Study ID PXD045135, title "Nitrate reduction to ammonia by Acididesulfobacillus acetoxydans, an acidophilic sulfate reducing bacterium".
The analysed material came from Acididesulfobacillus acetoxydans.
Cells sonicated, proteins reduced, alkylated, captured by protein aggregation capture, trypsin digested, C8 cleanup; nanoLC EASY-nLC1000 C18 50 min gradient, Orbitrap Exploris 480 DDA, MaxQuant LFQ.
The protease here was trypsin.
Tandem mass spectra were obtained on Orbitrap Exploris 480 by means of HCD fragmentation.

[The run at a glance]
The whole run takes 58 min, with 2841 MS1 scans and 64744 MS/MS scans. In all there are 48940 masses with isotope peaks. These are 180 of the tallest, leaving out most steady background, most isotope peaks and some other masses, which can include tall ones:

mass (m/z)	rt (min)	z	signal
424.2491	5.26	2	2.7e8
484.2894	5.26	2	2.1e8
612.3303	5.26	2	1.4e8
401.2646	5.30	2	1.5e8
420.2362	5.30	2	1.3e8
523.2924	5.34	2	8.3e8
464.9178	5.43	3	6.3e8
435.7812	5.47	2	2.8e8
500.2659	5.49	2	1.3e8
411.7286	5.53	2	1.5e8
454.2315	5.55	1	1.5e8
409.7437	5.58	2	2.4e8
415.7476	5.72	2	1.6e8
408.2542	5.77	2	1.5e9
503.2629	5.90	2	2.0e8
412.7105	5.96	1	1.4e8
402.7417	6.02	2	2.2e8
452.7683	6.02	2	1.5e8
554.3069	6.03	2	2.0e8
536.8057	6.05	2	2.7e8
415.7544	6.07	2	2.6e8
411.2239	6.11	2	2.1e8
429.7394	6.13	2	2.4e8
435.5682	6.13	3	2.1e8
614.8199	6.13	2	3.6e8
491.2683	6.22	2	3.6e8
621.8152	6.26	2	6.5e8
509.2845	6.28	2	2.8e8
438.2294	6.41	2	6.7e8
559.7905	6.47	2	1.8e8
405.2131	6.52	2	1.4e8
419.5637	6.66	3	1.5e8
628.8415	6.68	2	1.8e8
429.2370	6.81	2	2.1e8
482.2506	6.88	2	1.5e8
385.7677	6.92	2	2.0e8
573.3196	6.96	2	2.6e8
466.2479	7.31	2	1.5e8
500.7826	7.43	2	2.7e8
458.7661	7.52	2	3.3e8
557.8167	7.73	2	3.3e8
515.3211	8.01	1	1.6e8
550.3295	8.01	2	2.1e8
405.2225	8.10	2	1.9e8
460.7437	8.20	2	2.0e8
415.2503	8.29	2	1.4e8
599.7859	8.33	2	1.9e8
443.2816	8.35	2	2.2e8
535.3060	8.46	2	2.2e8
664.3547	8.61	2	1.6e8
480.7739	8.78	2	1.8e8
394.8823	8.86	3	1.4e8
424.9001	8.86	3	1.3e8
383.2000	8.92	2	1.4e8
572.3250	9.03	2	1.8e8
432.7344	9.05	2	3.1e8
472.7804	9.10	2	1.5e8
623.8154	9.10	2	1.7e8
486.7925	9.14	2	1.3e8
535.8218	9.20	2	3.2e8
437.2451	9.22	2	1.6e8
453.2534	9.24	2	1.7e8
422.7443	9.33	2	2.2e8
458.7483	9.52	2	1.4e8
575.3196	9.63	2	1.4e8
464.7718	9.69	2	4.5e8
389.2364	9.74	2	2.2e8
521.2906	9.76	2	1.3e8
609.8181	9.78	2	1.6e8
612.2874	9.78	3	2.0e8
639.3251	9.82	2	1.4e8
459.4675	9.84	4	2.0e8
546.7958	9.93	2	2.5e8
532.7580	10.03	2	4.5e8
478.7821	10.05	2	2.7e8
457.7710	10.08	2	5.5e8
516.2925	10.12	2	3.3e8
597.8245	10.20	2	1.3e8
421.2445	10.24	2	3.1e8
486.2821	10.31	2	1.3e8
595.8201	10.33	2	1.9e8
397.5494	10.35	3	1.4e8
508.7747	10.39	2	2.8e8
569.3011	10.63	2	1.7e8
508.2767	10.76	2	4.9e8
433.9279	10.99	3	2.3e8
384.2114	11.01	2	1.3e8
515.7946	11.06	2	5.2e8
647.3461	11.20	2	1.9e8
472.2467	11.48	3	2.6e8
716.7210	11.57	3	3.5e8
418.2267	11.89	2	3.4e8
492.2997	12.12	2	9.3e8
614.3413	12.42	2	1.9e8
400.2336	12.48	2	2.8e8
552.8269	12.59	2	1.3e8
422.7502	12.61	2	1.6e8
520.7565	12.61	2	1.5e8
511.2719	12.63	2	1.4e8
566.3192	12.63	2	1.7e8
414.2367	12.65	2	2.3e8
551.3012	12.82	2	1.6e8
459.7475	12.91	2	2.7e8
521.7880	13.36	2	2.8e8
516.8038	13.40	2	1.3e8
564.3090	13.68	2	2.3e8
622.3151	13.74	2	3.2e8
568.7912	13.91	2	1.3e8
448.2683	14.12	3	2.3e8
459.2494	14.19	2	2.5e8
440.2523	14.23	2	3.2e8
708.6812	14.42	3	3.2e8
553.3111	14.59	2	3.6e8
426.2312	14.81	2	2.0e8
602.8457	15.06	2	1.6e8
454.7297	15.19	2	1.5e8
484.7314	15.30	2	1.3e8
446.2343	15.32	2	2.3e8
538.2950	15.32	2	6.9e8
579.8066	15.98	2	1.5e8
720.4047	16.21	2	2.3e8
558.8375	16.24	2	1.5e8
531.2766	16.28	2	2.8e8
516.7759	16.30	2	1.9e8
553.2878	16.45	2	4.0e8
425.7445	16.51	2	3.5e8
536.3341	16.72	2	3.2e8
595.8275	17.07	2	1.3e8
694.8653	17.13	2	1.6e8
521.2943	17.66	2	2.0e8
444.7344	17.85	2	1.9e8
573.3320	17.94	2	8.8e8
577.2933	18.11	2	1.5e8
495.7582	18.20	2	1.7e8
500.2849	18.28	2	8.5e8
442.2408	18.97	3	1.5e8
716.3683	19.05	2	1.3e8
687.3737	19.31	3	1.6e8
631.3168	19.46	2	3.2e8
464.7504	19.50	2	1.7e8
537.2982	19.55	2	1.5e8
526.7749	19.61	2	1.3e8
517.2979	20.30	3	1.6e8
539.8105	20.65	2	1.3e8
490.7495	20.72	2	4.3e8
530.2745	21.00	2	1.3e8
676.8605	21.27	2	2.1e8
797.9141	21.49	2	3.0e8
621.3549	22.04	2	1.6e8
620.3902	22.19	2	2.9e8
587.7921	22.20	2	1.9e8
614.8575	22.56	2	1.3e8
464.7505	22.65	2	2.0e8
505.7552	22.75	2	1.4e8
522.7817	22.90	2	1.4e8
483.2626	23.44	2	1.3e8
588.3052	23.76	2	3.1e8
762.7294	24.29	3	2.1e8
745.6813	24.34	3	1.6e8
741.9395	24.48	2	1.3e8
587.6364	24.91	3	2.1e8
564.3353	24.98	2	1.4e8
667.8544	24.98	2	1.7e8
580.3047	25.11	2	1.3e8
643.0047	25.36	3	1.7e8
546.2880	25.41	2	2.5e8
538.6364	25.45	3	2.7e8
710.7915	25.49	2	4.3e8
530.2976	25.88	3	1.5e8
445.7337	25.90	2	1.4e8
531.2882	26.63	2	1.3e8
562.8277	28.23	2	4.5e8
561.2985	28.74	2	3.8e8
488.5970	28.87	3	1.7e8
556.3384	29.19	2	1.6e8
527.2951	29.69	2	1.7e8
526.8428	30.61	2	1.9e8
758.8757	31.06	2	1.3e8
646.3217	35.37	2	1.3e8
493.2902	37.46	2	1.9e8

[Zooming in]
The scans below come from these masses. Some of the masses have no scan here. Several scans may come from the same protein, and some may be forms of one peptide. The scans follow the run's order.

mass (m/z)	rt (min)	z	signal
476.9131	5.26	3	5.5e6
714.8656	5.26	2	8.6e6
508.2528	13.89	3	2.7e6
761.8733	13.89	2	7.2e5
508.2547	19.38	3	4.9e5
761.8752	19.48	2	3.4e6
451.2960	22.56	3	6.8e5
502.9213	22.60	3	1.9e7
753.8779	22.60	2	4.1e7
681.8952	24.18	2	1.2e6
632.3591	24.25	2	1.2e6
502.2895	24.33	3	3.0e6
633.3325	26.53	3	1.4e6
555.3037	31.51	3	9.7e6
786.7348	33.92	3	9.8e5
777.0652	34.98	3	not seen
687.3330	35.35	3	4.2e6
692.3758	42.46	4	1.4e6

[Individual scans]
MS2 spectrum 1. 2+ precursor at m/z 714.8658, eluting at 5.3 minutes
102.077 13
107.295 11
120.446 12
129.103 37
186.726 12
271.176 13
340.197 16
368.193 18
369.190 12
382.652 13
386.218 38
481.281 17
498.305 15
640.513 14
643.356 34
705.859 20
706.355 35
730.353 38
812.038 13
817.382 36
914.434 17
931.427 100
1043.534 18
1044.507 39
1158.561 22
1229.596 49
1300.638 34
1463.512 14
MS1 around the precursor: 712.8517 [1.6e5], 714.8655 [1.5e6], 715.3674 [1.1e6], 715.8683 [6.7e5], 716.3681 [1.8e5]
Best candidate: KAANINSGSAEPNR
Probability correct: 0.99
From: Large ribosomal subunit protein uL11 (rplK, A0A8S0W6S9)
Peak annotations:
271.18  b3
368.19  b4-NH3
369.19  y3-NH3
386.22  y3
481.28  b5-NH3
498.31  b5
705.86  precursor-H2O^2
706.36  precursor-NH3^2
730.35  y7
817.38  y8
931.43  y9
1043.53  b11
1044.51  y10
1158.56  y11
1229.60  y12
1300.64  y13

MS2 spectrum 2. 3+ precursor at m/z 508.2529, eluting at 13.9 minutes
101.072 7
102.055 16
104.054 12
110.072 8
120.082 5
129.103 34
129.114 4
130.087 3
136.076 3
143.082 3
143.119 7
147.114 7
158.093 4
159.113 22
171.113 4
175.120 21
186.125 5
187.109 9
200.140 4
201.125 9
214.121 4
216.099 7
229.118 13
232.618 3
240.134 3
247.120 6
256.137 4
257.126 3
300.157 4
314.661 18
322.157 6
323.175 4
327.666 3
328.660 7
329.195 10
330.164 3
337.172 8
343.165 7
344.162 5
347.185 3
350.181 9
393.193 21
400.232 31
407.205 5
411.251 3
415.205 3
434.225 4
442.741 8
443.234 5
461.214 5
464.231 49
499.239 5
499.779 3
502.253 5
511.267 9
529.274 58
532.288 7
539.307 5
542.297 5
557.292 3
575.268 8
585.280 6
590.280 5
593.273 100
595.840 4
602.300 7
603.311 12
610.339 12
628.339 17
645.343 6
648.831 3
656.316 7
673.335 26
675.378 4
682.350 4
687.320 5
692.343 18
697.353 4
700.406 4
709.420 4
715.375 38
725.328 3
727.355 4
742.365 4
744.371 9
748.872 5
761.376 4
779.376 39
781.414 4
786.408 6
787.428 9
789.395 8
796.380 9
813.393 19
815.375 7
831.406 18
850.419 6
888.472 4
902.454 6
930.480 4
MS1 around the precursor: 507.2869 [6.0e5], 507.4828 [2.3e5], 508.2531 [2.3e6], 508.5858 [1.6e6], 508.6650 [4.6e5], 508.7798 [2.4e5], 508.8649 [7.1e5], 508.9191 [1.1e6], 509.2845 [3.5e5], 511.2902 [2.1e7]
Best candidate: MKDLNAASVEAAM(ox)R
Probability correct: 0.98
From: Large ribosomal subunit protein uL11 (rplK, A0A8S0W6S9)
Peak annotations:
102.06  E immonium
104.05  M immonium
129.11  R immonium
143.08  internal-AA
158.09  y1-NH3
159.11  internal-SV-CO
175.12  y1
187.11  internal-SV
201.13  internal-DL-CO
229.12  internal-DL
232.62  y4^2
257.13  internal-NAA
300.16  internal-VEA
322.16  y2
328.66  b6-NH3^2
329.20  y3-CH4SO
337.17  b6^2
343.17  internal-DLN
393.19  y3
400.23  y4-CH4SO
407.21  b8-H2O^2
464.23  y4
502.25  precursor-H2O^3
529.27  y5-CH4SO
575.27  y5-H2O
593.27  y5
602.30  b5
645.34  a6
656.32  b6-NH3
673.34  b6
692.34  y6
715.38  y7-CH4SO
744.37  b7
779.38  y7
786.41  y8-CH4SO
813.39  b8-H2O
831.41  b8
850.42  y8
930.48  b9

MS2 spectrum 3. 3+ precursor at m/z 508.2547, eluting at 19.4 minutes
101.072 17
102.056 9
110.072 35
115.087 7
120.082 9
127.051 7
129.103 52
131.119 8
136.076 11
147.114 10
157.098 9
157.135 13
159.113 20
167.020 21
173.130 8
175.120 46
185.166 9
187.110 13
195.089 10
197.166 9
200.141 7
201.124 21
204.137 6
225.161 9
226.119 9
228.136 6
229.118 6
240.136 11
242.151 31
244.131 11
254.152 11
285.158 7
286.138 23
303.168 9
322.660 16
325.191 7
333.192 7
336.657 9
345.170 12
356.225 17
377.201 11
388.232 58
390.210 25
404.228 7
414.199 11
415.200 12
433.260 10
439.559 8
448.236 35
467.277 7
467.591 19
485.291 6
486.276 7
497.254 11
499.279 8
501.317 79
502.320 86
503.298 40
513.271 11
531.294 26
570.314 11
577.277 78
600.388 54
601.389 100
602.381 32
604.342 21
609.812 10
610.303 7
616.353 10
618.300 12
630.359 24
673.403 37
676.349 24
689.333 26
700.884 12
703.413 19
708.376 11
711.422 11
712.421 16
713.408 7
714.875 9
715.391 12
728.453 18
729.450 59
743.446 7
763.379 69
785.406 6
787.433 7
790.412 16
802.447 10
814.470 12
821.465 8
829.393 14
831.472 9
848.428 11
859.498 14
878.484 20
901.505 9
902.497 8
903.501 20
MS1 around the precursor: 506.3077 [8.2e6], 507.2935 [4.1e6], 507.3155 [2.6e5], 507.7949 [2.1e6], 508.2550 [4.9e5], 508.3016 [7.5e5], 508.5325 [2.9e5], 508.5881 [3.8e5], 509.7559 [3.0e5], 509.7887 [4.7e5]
Best candidate: M(ox)KDLNAASVEAAMR
Probability correct: 0.99
From: Large ribosomal subunit protein uL11 (rplK, A0A8S0W6S9)
Peak annotations:
102.06  E immonium
175.12  y1
336.66  b6-NH3^2
345.17  b6^2
377.20  y3
415.20  b8-H2O^2
448.24  y4
577.28  y5
618.30  b5
676.35  y6
689.33  b6
763.38  y7
829.39  b8-H2O
Probable second peptide in the scan: GDLQVIGGVR, 2+, precursor 507.29. Ions: y4 388.23, b4 414.20, y5 501.32, b5 513.27, y6 600.39

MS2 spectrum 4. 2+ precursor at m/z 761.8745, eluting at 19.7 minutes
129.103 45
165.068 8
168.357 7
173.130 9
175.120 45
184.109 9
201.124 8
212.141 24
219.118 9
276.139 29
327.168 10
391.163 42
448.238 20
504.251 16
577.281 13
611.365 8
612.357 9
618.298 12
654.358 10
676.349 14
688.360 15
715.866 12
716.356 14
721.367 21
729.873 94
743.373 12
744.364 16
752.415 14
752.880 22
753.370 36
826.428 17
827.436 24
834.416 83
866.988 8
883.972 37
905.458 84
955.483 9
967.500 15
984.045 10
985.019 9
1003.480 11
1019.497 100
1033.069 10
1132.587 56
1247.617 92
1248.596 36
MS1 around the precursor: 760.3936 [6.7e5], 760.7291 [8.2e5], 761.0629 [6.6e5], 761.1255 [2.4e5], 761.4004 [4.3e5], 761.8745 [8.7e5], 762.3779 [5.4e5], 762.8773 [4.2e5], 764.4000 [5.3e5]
Same neutral mass as scan 3, at another charge and at about the same time. Shared peaks include scan 3's b5, y1, y4, y5 and y6.
Best candidate: M(ox)KDLNAASVEAAMR
Probability correct: 0.99
From: Large ribosomal subunit protein uL11 (rplK, A0A8S0W6S9)
Peak annotations:
175.12  y1
212.14  b2-CH4SO
276.14  b2
327.17  b3-CH4SO
391.16  b3
448.24  y4
504.25  b4
577.28  y5
618.30  b5
676.35  y6
688.36  y13^2
729.87  precursor-CH4SO^2
752.88  precursor-H2O^2
753.37  precursor-NH3^2
834.42  y8
905.46  y9
1019.50  y10
1132.59  y11
1247.62  y12

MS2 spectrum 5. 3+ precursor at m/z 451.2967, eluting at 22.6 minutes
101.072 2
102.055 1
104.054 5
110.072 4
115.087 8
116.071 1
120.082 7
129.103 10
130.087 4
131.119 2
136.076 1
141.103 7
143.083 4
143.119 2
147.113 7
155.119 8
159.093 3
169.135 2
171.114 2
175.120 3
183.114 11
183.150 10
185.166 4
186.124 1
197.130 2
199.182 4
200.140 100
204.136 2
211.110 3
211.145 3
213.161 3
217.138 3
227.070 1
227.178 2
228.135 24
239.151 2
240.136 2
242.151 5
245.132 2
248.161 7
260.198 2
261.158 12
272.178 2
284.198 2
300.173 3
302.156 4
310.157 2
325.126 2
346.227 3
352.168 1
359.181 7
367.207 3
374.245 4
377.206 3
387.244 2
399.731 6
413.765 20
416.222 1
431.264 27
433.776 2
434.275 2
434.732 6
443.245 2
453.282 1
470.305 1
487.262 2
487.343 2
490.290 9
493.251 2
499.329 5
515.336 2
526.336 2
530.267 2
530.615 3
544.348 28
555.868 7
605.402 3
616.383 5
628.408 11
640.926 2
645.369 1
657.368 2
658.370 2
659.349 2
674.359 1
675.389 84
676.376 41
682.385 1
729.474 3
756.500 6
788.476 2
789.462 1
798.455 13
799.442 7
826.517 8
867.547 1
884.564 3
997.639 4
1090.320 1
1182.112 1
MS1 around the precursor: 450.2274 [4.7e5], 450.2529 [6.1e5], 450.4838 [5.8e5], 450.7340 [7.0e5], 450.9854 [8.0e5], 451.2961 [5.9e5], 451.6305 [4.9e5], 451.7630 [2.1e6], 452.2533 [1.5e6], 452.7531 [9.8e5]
Best candidate: AAVLLQKPLASLK
Probability correct: 0.90
From: Acetate kinase (ackA, A0A8S0Y446)
Peak annotations:
101.07  Q immonium
115.09  a2
129.10  y1-H2O
130.09  y1-NH3
143.08  b2
147.11  y1
242.15  b3
260.20  y2
433.78  y8-H2O^2
434.28  y8-NH3^2
499.33  y9^2
555.87  y10^2
605.40  y11^2
628.41  y6
640.93  y12^2
756.50  y7
867.55  y8-NH3
884.56  y8
997.64  y9
Probable second peptide in the scan: NIMIGLGGK, 2+, precursor 451.76. Ions: y2 204.14, b2 228.14, y3 261.16, y4 374.25, y5 431.26, y6 544.35, y7 675.39, y8 788.48

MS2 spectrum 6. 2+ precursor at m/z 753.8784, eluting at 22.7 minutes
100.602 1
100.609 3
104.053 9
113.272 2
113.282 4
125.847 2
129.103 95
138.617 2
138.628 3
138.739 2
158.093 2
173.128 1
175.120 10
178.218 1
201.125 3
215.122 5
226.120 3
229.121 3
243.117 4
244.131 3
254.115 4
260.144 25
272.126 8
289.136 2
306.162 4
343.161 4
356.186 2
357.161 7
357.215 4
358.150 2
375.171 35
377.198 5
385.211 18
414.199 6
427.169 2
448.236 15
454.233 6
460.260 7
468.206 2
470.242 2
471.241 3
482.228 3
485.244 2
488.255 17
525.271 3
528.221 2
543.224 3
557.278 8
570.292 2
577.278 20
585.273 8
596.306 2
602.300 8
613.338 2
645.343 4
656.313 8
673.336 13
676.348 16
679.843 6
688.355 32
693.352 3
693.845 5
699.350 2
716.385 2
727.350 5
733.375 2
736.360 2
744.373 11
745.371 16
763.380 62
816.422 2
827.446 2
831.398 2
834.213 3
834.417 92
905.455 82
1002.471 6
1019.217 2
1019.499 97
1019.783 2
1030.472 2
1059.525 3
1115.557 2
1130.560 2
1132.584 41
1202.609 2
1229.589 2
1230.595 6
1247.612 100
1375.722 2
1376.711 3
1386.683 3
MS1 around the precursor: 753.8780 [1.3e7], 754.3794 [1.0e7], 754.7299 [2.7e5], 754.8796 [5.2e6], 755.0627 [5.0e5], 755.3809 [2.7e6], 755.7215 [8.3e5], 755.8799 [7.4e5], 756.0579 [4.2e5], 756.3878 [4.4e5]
Relative to scan 4, the neutral mass is about 15.99 Da lighter. Recurring here: that scan's y5, y6, y8, y9, y10, y11, y12 and y13^2. Moved by the same mass: that scan's b2 to 260.14, b3 to 375.17, b4 to 488.26, b5 to 602.30.
Best candidate: MKDLNAASVEAAMR
Probability correct: 0.99
From: Large ribosomal subunit protein uL11 (rplK, A0A8S0W6S9)
Peak annotations:
104.05  M immonium
158.09  y1-NH3
175.12  y1
201.13  internal-DL-CO
229.12  internal-DL
243.12  b2-NH3
244.13  internal-KD
254.12  internal-EAA-H2O
260.14  b2
272.13  internal-EAA
289.14  y2-NH3
306.16  y2
343.16  internal-DLN
357.16  b3-H2O
357.22  internal-KDL
375.17  b3
377.20  y3
414.20  internal-DLNA
448.24  y4
460.26  a4
470.24  b4-H2O
488.26  b4
577.28  y5
585.27  b5-NH3
602.30  b5
645.34  a6
656.31  b6-NH3
673.34  b6
676.35  y6
679.84  y13-NH3^2
688.36  y13^2
716.39  a7
727.35  b7-NH3
744.37  b7
745.37  precursor-NH3^2
763.38  y7
834.42  y8
905.46  y9
1002.47  y10-NH3
1019.50  y10
1059.53  b10
1115.56  y11-NH3
1130.56  b11
1132.58  y11
1229.59  y12-H2O
1230.60  y12-NH3
1247.61  y12

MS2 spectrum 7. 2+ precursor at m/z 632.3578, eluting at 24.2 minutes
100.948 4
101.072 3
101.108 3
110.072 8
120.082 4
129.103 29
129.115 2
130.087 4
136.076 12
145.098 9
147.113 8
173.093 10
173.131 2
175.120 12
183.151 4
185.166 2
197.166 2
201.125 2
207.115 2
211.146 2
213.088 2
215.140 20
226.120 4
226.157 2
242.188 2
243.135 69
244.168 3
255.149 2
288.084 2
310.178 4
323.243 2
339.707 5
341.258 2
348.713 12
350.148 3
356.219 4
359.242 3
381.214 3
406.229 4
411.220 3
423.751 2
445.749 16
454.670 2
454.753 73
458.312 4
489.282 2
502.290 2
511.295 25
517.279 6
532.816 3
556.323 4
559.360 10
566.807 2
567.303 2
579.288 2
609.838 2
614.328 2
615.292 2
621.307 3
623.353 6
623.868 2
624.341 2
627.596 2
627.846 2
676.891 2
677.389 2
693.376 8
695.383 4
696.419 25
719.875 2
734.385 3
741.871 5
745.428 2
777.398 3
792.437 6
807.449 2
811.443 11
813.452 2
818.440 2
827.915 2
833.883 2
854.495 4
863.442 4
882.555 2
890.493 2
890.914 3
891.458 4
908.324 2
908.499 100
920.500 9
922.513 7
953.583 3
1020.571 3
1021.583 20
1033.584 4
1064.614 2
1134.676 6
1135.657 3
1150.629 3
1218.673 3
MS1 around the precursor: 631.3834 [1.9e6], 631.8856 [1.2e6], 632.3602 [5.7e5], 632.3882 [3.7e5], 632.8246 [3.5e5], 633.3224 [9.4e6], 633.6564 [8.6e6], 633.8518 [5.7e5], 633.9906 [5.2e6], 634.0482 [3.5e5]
Best candidate: LEIPDHTVAIR
Probability correct: 0.99
From: Acetate kinase (ackA, A0A8S0Y446)
Peak annotations:
110.07  H immonium
129.12  R immonium
173.13  internal-TV-CO
175.12  y1
183.15  internal-IP-CO
201.13  internal-TV
211.15  internal-IP
213.09  internal-PD
215.14  a2
243.14  b2
339.71  y6-H2O^2
348.71  y6^2
350.15  internal-PDH
356.22  b3
359.24  y3
406.23  y7^2
445.75  y8-H2O^2
454.75  y8^2
458.31  y4
502.29  y9-H2O^2
511.30  y9^2
559.36  y5
566.81  y10-H2O^2
567.30  y10-NH3^2
621.31  internal-PDHTVA
623.35  precursor-H2O^2
696.42  y6
811.44  y7
890.49  y8-H2O
908.50  y8
1021.58  y9
1150.63  y10

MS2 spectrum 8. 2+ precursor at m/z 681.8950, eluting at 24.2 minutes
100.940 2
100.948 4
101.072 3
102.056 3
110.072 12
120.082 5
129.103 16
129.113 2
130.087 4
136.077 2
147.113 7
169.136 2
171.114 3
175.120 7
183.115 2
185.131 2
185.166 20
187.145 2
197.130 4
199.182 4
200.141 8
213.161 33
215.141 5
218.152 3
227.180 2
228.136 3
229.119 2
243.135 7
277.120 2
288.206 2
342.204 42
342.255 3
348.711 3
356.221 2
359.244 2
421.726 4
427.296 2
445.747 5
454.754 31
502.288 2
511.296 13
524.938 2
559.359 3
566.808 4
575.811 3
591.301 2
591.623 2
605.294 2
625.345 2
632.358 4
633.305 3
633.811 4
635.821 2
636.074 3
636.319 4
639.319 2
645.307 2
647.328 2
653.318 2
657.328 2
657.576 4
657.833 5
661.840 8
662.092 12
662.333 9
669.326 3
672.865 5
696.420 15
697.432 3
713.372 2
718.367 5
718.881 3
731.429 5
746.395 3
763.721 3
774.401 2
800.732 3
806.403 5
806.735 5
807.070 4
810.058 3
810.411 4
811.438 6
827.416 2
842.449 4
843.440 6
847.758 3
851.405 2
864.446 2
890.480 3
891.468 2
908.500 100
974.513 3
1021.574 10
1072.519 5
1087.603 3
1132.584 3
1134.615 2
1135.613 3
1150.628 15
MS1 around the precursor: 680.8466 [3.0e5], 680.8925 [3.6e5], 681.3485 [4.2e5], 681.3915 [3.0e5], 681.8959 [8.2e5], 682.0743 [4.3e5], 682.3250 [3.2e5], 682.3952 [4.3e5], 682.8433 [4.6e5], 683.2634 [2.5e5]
Compared with scan 7, this peptide measures about 99.07 Da heavier. Shared peaks include that scan's y6, y6^2, y7, y8, y8^2, y9, y9^2 and y10. Shifted by that mass: that scan's b2 to 342.20 (b3 here).
Best candidate: VLEIPDHTVAIR
Probability correct: 0.99
From: Acetate kinase (ackA, A0A8S0Y446)
Peak annotations:
102.06  E immonium
110.07  H immonium
129.11  R immonium
171.11  internal-VA
175.12  y1
185.13  internal-AI
185.17  a2
213.16  b2
215.14  internal-LE-CO
243.14  internal-LE
288.21  y2
342.20  b3
348.71  y6^2
356.22  internal-LEI
359.24  y3
445.75  y8-H2O^2
454.75  y8^2
502.29  y9-H2O^2
511.30  y9^2
559.36  y5
566.81  y10-H2O^2
575.81  y10^2
632.36  y11^2
696.42  y6
811.44  y7
890.48  y8-H2O
891.47  y8-NH3
908.50  y8
1021.57  y9
1150.63  y10

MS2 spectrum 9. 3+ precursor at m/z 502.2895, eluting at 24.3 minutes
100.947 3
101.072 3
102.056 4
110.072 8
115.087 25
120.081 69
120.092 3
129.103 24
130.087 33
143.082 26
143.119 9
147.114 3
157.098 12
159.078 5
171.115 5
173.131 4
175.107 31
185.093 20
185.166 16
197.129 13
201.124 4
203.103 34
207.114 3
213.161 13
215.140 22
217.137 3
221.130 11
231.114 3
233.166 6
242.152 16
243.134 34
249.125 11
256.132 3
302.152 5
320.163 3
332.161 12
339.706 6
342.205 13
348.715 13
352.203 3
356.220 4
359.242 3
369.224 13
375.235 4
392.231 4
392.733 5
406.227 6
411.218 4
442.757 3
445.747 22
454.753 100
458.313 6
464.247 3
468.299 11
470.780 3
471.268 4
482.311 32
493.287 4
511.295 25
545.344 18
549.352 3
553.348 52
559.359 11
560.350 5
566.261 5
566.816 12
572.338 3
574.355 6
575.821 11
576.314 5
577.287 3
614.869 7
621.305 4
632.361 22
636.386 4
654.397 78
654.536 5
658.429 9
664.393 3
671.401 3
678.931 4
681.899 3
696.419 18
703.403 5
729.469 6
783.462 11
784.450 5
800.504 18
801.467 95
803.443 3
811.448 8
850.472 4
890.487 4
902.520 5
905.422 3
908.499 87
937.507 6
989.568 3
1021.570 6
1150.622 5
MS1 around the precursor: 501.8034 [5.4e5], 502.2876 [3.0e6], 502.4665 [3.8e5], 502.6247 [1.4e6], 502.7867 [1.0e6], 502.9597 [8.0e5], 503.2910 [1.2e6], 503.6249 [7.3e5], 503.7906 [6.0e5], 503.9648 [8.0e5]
Compared with scan 8, the neutral mass is about 142.07 Da heavier. Recurring here: scan 8's y6^2, y7, y8, y8^2, y9^2, y10, y10^2 and y11^2.
Best candidate: AAVLEIPDHTVAIR
Probability correct: 0.99
From: Acetate kinase (ackA, A0A8S0Y446)
Peak annotations:
102.06  E immonium
110.07  H immonium
115.09  a2
143.08  b2
242.15  b3
339.71  y6-H2O^2
342.21  internal-VLE
348.72  y6^2
356.22  internal-LEI
359.24  y3
406.23  y7^2
445.75  y8-H2O^2
454.75  y8^2
458.31  y4
511.30  y9^2
559.36  y5
566.82  y10-H2O^2
575.82  y10^2
621.31  internal-PDHTVA
632.36  y11^2
681.90  y12^2
696.42  y6
811.45  y7
890.49  y8-H2O
908.50  y8
1150.62  y10

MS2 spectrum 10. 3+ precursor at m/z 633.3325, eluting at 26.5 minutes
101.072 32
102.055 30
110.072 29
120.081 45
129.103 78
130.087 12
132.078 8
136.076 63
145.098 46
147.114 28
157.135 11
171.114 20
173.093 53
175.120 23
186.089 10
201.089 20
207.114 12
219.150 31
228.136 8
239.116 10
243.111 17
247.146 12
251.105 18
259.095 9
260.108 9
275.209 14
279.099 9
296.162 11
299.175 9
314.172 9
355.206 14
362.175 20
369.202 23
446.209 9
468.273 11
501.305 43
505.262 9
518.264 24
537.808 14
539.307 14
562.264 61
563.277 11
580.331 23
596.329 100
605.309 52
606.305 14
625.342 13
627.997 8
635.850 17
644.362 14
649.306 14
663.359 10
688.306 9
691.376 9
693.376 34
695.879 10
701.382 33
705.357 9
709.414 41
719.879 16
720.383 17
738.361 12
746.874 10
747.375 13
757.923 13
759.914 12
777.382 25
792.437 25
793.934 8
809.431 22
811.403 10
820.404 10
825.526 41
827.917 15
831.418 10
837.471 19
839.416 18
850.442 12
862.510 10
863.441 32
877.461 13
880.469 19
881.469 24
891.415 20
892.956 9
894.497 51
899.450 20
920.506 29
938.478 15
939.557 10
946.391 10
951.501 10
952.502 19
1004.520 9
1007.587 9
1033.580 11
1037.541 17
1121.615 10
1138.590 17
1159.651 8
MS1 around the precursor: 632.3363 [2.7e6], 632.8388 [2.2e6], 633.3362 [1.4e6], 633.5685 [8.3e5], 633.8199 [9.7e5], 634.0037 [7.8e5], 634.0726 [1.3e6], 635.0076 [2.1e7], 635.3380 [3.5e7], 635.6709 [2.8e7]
Best candidate: PTYGVMQNLGQIGAVGHR
Probability correct: 0.99
From: Acetate kinase (ackA, A0A8S0Y446)
Peak annotations:
101.07  Q immonium
110.07  H immonium
136.08  Y immonium
171.11  a2
175.12  y1
228.14  internal-GAV
299.18  internal-LGQ
355.21  y7^2
362.18  b3
369.20  y3
468.27  y4
518.26  b5
539.31  y5
596.33  y6
625.34  y12^2
649.31  b6
709.41  y7
837.47  y8
850.44  y16^2
877.46  y9-NH3
891.42  b8
894.50  y9
1007.59  y10
1121.62  y11

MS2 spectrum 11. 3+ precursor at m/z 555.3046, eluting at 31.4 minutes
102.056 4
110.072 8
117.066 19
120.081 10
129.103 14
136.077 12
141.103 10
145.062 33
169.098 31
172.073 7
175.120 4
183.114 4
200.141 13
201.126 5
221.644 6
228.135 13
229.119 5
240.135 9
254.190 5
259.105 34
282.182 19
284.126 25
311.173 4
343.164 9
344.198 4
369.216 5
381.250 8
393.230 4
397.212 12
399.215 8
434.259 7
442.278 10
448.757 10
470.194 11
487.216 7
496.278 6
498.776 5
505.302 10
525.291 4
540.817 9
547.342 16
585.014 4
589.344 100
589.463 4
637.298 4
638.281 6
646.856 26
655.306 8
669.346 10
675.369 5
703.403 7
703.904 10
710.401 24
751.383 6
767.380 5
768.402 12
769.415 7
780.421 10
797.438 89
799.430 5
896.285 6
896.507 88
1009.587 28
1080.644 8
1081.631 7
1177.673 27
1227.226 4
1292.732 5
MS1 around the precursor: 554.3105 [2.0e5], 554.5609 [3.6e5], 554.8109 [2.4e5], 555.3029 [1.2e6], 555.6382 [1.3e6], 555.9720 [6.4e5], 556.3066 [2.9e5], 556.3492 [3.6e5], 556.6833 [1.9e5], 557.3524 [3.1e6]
Best candidate: SGNLDPAIVSYIMRK
Probability correct: 0.99
From: Acetate kinase (ackA, A0A8S0Y446)
Peak annotations:
117.07  a2
129.10  y1-H2O
136.08  Y immonium
141.10  internal-PA-CO
145.06  b2
169.10  internal-PA
172.07  internal-GN
200.14  internal-NL-CO
201.13  internal-LD-CO
228.14  internal-NL
229.12  internal-LD
259.11  b3
282.18  internal-PAI
284.13  internal-DPA
343.16  internal-NLD
381.25  internal-PAIV
397.21  internal-LDPA
399.22  y6^2
434.26  y3
448.76  y7^2
470.19  b5-NH3
487.22  b5
505.30  y8^2
540.82  y9^2
547.34  y4
589.34  y10^2
637.30  b7-H2O
638.28  b7-NH3
646.86  y11^2
655.31  b7
703.40  y12^2
703.90  y12^2 iso1
710.40  y5
768.40  b8
780.42  y6-NH3
797.44  y6
896.51  y7
1009.59  y8
1080.64  y9
1177.67  y10

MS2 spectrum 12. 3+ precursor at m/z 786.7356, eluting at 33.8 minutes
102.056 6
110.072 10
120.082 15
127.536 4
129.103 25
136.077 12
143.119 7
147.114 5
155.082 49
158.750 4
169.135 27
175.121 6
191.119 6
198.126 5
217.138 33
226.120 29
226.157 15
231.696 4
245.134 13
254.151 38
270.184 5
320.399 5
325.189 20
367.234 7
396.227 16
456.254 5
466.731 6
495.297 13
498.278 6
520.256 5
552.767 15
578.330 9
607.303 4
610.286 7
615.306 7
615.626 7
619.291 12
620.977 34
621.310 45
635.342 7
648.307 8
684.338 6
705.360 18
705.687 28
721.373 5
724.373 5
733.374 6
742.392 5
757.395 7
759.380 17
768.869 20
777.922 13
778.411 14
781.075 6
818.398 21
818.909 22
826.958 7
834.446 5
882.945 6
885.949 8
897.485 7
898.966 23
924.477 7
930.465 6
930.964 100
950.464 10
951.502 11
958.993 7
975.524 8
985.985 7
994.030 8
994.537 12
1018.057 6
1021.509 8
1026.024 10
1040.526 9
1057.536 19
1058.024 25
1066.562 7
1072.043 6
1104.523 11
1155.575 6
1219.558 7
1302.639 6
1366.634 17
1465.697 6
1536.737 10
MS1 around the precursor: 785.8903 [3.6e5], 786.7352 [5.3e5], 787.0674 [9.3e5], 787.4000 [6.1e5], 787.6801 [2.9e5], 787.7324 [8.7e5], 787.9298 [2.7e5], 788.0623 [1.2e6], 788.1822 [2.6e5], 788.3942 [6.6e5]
Best candidate: LMPGVPQVAVFDTAFHQTM(ox)PR
Probability correct: 0.99
From: Acetate kinase (ackA, A0A8S0Y446)
Peak annotations:
110.07  H immonium
120.08  F immonium
175.12  y1
217.14  a2
245.13  b2
254.15  internal-PGV
270.18  internal-VAV
325.19  internal-VPQ
396.23  internal-PQVA
466.73  y7^2
495.30  internal-PQVAV
498.28  b5
520.26  y4
552.77  y9^2
578.33  internal-PGVPQV
610.29  y10^2
648.31  y5
705.36  y19^3
768.87  y13^2
818.40  y14^2
898.97  y16-CH4SO^2
930.96  y16^2
975.52  b10-NH3
1057.54  y19^2
1104.52  y9
1219.56  y10
1302.64  y11-CH4SO
1366.63  y11
1465.70  y12
1536.74  y13

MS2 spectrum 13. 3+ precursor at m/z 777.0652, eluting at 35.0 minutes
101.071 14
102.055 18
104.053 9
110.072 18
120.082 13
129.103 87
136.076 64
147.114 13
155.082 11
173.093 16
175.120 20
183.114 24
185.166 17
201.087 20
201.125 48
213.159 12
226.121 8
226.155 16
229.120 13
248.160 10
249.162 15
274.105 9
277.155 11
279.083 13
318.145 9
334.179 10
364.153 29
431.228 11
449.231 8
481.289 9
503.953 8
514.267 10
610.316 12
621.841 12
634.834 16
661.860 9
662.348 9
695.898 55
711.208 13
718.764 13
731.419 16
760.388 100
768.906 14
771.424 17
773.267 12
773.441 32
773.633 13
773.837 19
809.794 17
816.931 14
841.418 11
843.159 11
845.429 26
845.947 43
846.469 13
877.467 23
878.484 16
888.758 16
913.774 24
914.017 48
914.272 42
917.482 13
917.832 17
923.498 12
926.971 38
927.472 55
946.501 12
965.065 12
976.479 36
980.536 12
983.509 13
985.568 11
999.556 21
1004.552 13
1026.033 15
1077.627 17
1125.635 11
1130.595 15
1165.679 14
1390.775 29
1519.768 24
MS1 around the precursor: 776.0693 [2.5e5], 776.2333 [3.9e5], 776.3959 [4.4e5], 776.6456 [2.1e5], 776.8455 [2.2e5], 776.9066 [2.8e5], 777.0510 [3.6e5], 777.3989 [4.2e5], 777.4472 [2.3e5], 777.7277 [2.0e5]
Best candidate: EAYIYGLPYEMYEKYKIR
Probability correct: 0.99
From: Acetate kinase (ackA, A0A8S0Y446)
Peak annotations:
102.06  a1
104.05  M immonium
136.08  Y immonium
173.09  a2
175.12  y1
201.09  b2
334.18  internal-IYG
364.15  b3
431.23  internal-YGLP
760.39  y11^2
816.93  y12^2
845.43  y13^2
926.97  y14^2
927.47  y14^2 iso1
983.51  y15^2
999.56  y7
1130.60  y8
1519.77  y11

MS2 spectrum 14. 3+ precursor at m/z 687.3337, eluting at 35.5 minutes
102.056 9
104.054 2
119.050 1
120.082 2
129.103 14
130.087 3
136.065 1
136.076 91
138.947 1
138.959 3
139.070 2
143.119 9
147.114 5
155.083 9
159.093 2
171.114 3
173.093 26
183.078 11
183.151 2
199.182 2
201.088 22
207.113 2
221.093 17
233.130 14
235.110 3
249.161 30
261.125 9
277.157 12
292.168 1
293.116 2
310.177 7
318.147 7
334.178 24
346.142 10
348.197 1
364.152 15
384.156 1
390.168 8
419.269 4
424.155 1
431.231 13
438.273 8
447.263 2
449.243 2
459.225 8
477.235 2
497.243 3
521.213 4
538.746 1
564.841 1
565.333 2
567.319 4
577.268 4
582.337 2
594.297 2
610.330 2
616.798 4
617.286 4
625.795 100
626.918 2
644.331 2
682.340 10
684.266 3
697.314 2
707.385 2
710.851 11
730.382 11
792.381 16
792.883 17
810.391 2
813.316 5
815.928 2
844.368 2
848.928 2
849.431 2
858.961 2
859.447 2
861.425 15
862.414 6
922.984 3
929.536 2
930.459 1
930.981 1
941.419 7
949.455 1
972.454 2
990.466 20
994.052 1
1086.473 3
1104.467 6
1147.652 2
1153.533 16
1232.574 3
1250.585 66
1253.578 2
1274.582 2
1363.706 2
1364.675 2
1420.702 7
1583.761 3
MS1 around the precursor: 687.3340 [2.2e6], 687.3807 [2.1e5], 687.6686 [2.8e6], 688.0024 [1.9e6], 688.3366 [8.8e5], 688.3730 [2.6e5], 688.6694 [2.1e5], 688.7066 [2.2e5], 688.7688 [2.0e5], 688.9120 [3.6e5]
Compared with scan 13, this peptide measures about 269.19 Da lighter. The peaks in common include scan 13's b2 and b3. Moved by the same mass, divided by the ion's charge: that scan's y11 to 1250.59 (y9 here), y11^2 to 625.80 (y9^2 here), y12^2 to 682.34 (y10^2 here), y14^2 to 792.38 (y12^2 here), y15^2 to 848.93 (y13^2 here).
Best candidate: EAYIYGLPYEMYEKYK
Probability correct: 0.99
From: Acetate kinase (ackA, A0A8S0Y446)
Peak annotations:
102.06  a1
104.05  M immonium
129.10  y1-H2O
130.09  y1-NH3
136.08  Y immonium
143.12  internal-GL-CO
147.11  y1
171.11  internal-GL
173.09  a2
183.08  b2-H2O
201.09  b2
207.11  internal-AY-CO
221.09  internal-YG
233.13  internal-PY-CO
235.11  internal-AY
249.16  internal-YI-CO
261.13  internal-PY
277.16  internal-YI
292.17  y2-H2O
293.12  internal-YE
310.18  y2
334.18  internal-IYG
346.14  b3-H2O
348.20  internal-AYI
364.15  b3
390.17  internal-PYE
424.16  internal-YEM
431.23  internal-YGLP
438.27  y3
447.26  internal-IYGL
449.24  a4
459.23  b4-H2O
477.24  b4
497.24  internal-YIYG
521.21  internal-PYEM
567.32  y4
577.27  y8^2
616.80  y9-H2O^2
617.29  y9-NH3^2
625.80  y9^2
682.34  y10^2
697.31  b6
710.85  y11^2
730.38  y5
792.38  y12^2
792.88  y12^2 iso1
813.32  internal-PYEMYE
848.93  y13^2
849.43  y13^2 iso1
861.43  y6
930.46  y14^2
972.45  y7-H2O
990.47  y7
1153.53  y8
1232.57  y9-H2O
1250.59  y9
1420.70  y11
1583.76  y12

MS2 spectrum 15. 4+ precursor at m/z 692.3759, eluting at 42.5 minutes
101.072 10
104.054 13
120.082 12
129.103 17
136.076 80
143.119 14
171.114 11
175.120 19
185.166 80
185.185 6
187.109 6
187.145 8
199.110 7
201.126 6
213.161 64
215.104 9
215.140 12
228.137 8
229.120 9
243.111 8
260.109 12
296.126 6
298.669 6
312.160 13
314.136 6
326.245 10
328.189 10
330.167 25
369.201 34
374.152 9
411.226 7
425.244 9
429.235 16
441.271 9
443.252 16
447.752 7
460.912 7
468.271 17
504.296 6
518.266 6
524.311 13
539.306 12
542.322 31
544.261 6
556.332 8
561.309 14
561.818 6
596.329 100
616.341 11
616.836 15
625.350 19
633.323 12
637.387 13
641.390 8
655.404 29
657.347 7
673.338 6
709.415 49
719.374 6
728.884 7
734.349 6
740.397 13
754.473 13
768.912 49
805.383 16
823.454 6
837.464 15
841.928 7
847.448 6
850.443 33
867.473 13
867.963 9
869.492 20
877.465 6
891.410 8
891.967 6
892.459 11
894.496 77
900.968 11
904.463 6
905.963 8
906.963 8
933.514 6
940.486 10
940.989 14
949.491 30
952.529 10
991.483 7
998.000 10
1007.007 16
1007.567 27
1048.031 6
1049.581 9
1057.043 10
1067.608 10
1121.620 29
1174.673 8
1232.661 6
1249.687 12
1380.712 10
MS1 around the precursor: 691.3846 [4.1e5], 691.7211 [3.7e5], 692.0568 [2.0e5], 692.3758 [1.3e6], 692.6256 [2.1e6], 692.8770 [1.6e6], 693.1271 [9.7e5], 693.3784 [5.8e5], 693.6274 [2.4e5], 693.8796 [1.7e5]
Against scan 10, this peptide measures about 868.50 Da heavier. Shared peaks include that scan's y6, y7, y8, y9, y10, y11, y12^2 and y16^2.
Best candidate: LVLDTLVDPTYGVMQNLGQIGAVGHR
Probability correct: 0.99
From: Acetate kinase (ackA, A0A8S0Y446)
Peak annotations:
101.07  Q immonium
104.05  M immonium
136.08  Y immonium
143.12  internal-LG-CO
171.11  internal-LG
175.12  y1
185.17  a2
187.11  internal-VD-CO
187.15  internal-TL-CO
199.11  internal-PT
201.13  internal-LD-CO
213.16  b2
215.10  internal-VD
215.14  internal-TL
228.14  internal-NL
229.12  internal-LD
243.11  internal-QN
260.11  internal-MQ
296.13  internal-DPT-H2O
298.67  y6^2
314.14  internal-DPT
326.25  b3
328.19  internal-VLD
330.17  internal-LDT
369.20  y3
374.15  internal-MQN
425.24  internal-LVDP
429.24  internal-VLDT
441.27  b4
443.25  internal-LDTL
447.75  y9^2
460.91  y13^3
468.27  y4
504.30  y10^2
518.27  internal-PTYGV
524.31  b5-H2O
539.31  y5
542.32  b5
561.31  y11^2
596.33  y6
616.84  y12-NH3^2
625.35  y12^2
633.32  y18^3
637.39  b6-H2O
655.40  b6
709.42  y7
740.40  y14^2
754.47  b7
768.91  y15^2
837.46  y8
841.93  y16-NH3^2
850.44  y16^2
869.49  b8
877.47  y9-NH3
891.97  y17-H2O^2
892.46  y17-NH3^2
894.50  y9
900.97  y17^2
940.49  y18-H2O^2
940.99  y18-NH3^2
949.49  y18^2
998.00  y19-H2O^2
1007.01  y19^2
1007.57  y10
1048.03  y20-NH3^2
1049.58  b10-H2O
1067.61  b10
1121.62  y11
1232.66  y12-NH3
1249.69  y12
1380.71  y13

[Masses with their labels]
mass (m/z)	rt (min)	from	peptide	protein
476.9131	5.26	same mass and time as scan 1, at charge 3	KAANINSGSAEPNR	rplK
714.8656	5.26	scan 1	KAANINSGSAEPNR	rplK
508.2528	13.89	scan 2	MKDLNAASVEAAM(ox)R	rplK
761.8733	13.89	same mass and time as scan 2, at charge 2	MKDLNAASVEAAM(ox)R	rplK
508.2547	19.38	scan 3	M(ox)KDLNAASVEAAMR	rplK
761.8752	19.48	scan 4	M(ox)KDLNAASVEAAMR	rplK
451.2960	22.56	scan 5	AAVLLQKPLASLK	ackA
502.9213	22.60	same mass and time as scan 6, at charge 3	MKDLNAASVEAAMR	rplK
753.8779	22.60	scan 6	MKDLNAASVEAAMR	rplK
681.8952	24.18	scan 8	VLEIPDHTVAIR	ackA
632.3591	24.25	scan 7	LEIPDHTVAIR	ackA
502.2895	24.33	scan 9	AAVLEIPDHTVAIR	ackA
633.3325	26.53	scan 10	PTYGVMQNLGQIGAVGHR	ackA
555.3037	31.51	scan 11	SGNLDPAIVSYIMRK	ackA
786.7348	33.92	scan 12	LMPGVPQVAVFDTAFHQTM(ox)PR	ackA
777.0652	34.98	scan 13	EAYIYGLPYEMYEKYKIR	ackA
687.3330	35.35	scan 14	EAYIYGLPYEMYEKYK	ackA
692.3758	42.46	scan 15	LVLDTLVDPTYGVMQNLGQIGAVGHR	ackA

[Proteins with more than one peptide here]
- Scans 1, 2, 3, 4 and 6: 2 peptides of Large ribosomal subunit protein uL11 (rplK, A0A8S0W6S9). These scans cover residues 81-94 and 113-126 of its 141 residues.
- Scans 5, 7, 8, 9, 10, 11, 12, 13, 14 and 15: 10 peptides of Acetate kinase (ackA, A0A8S0Y446). These scans cover residues 52-91, 137-175, 191-203 and 242-256 of its 399 residues.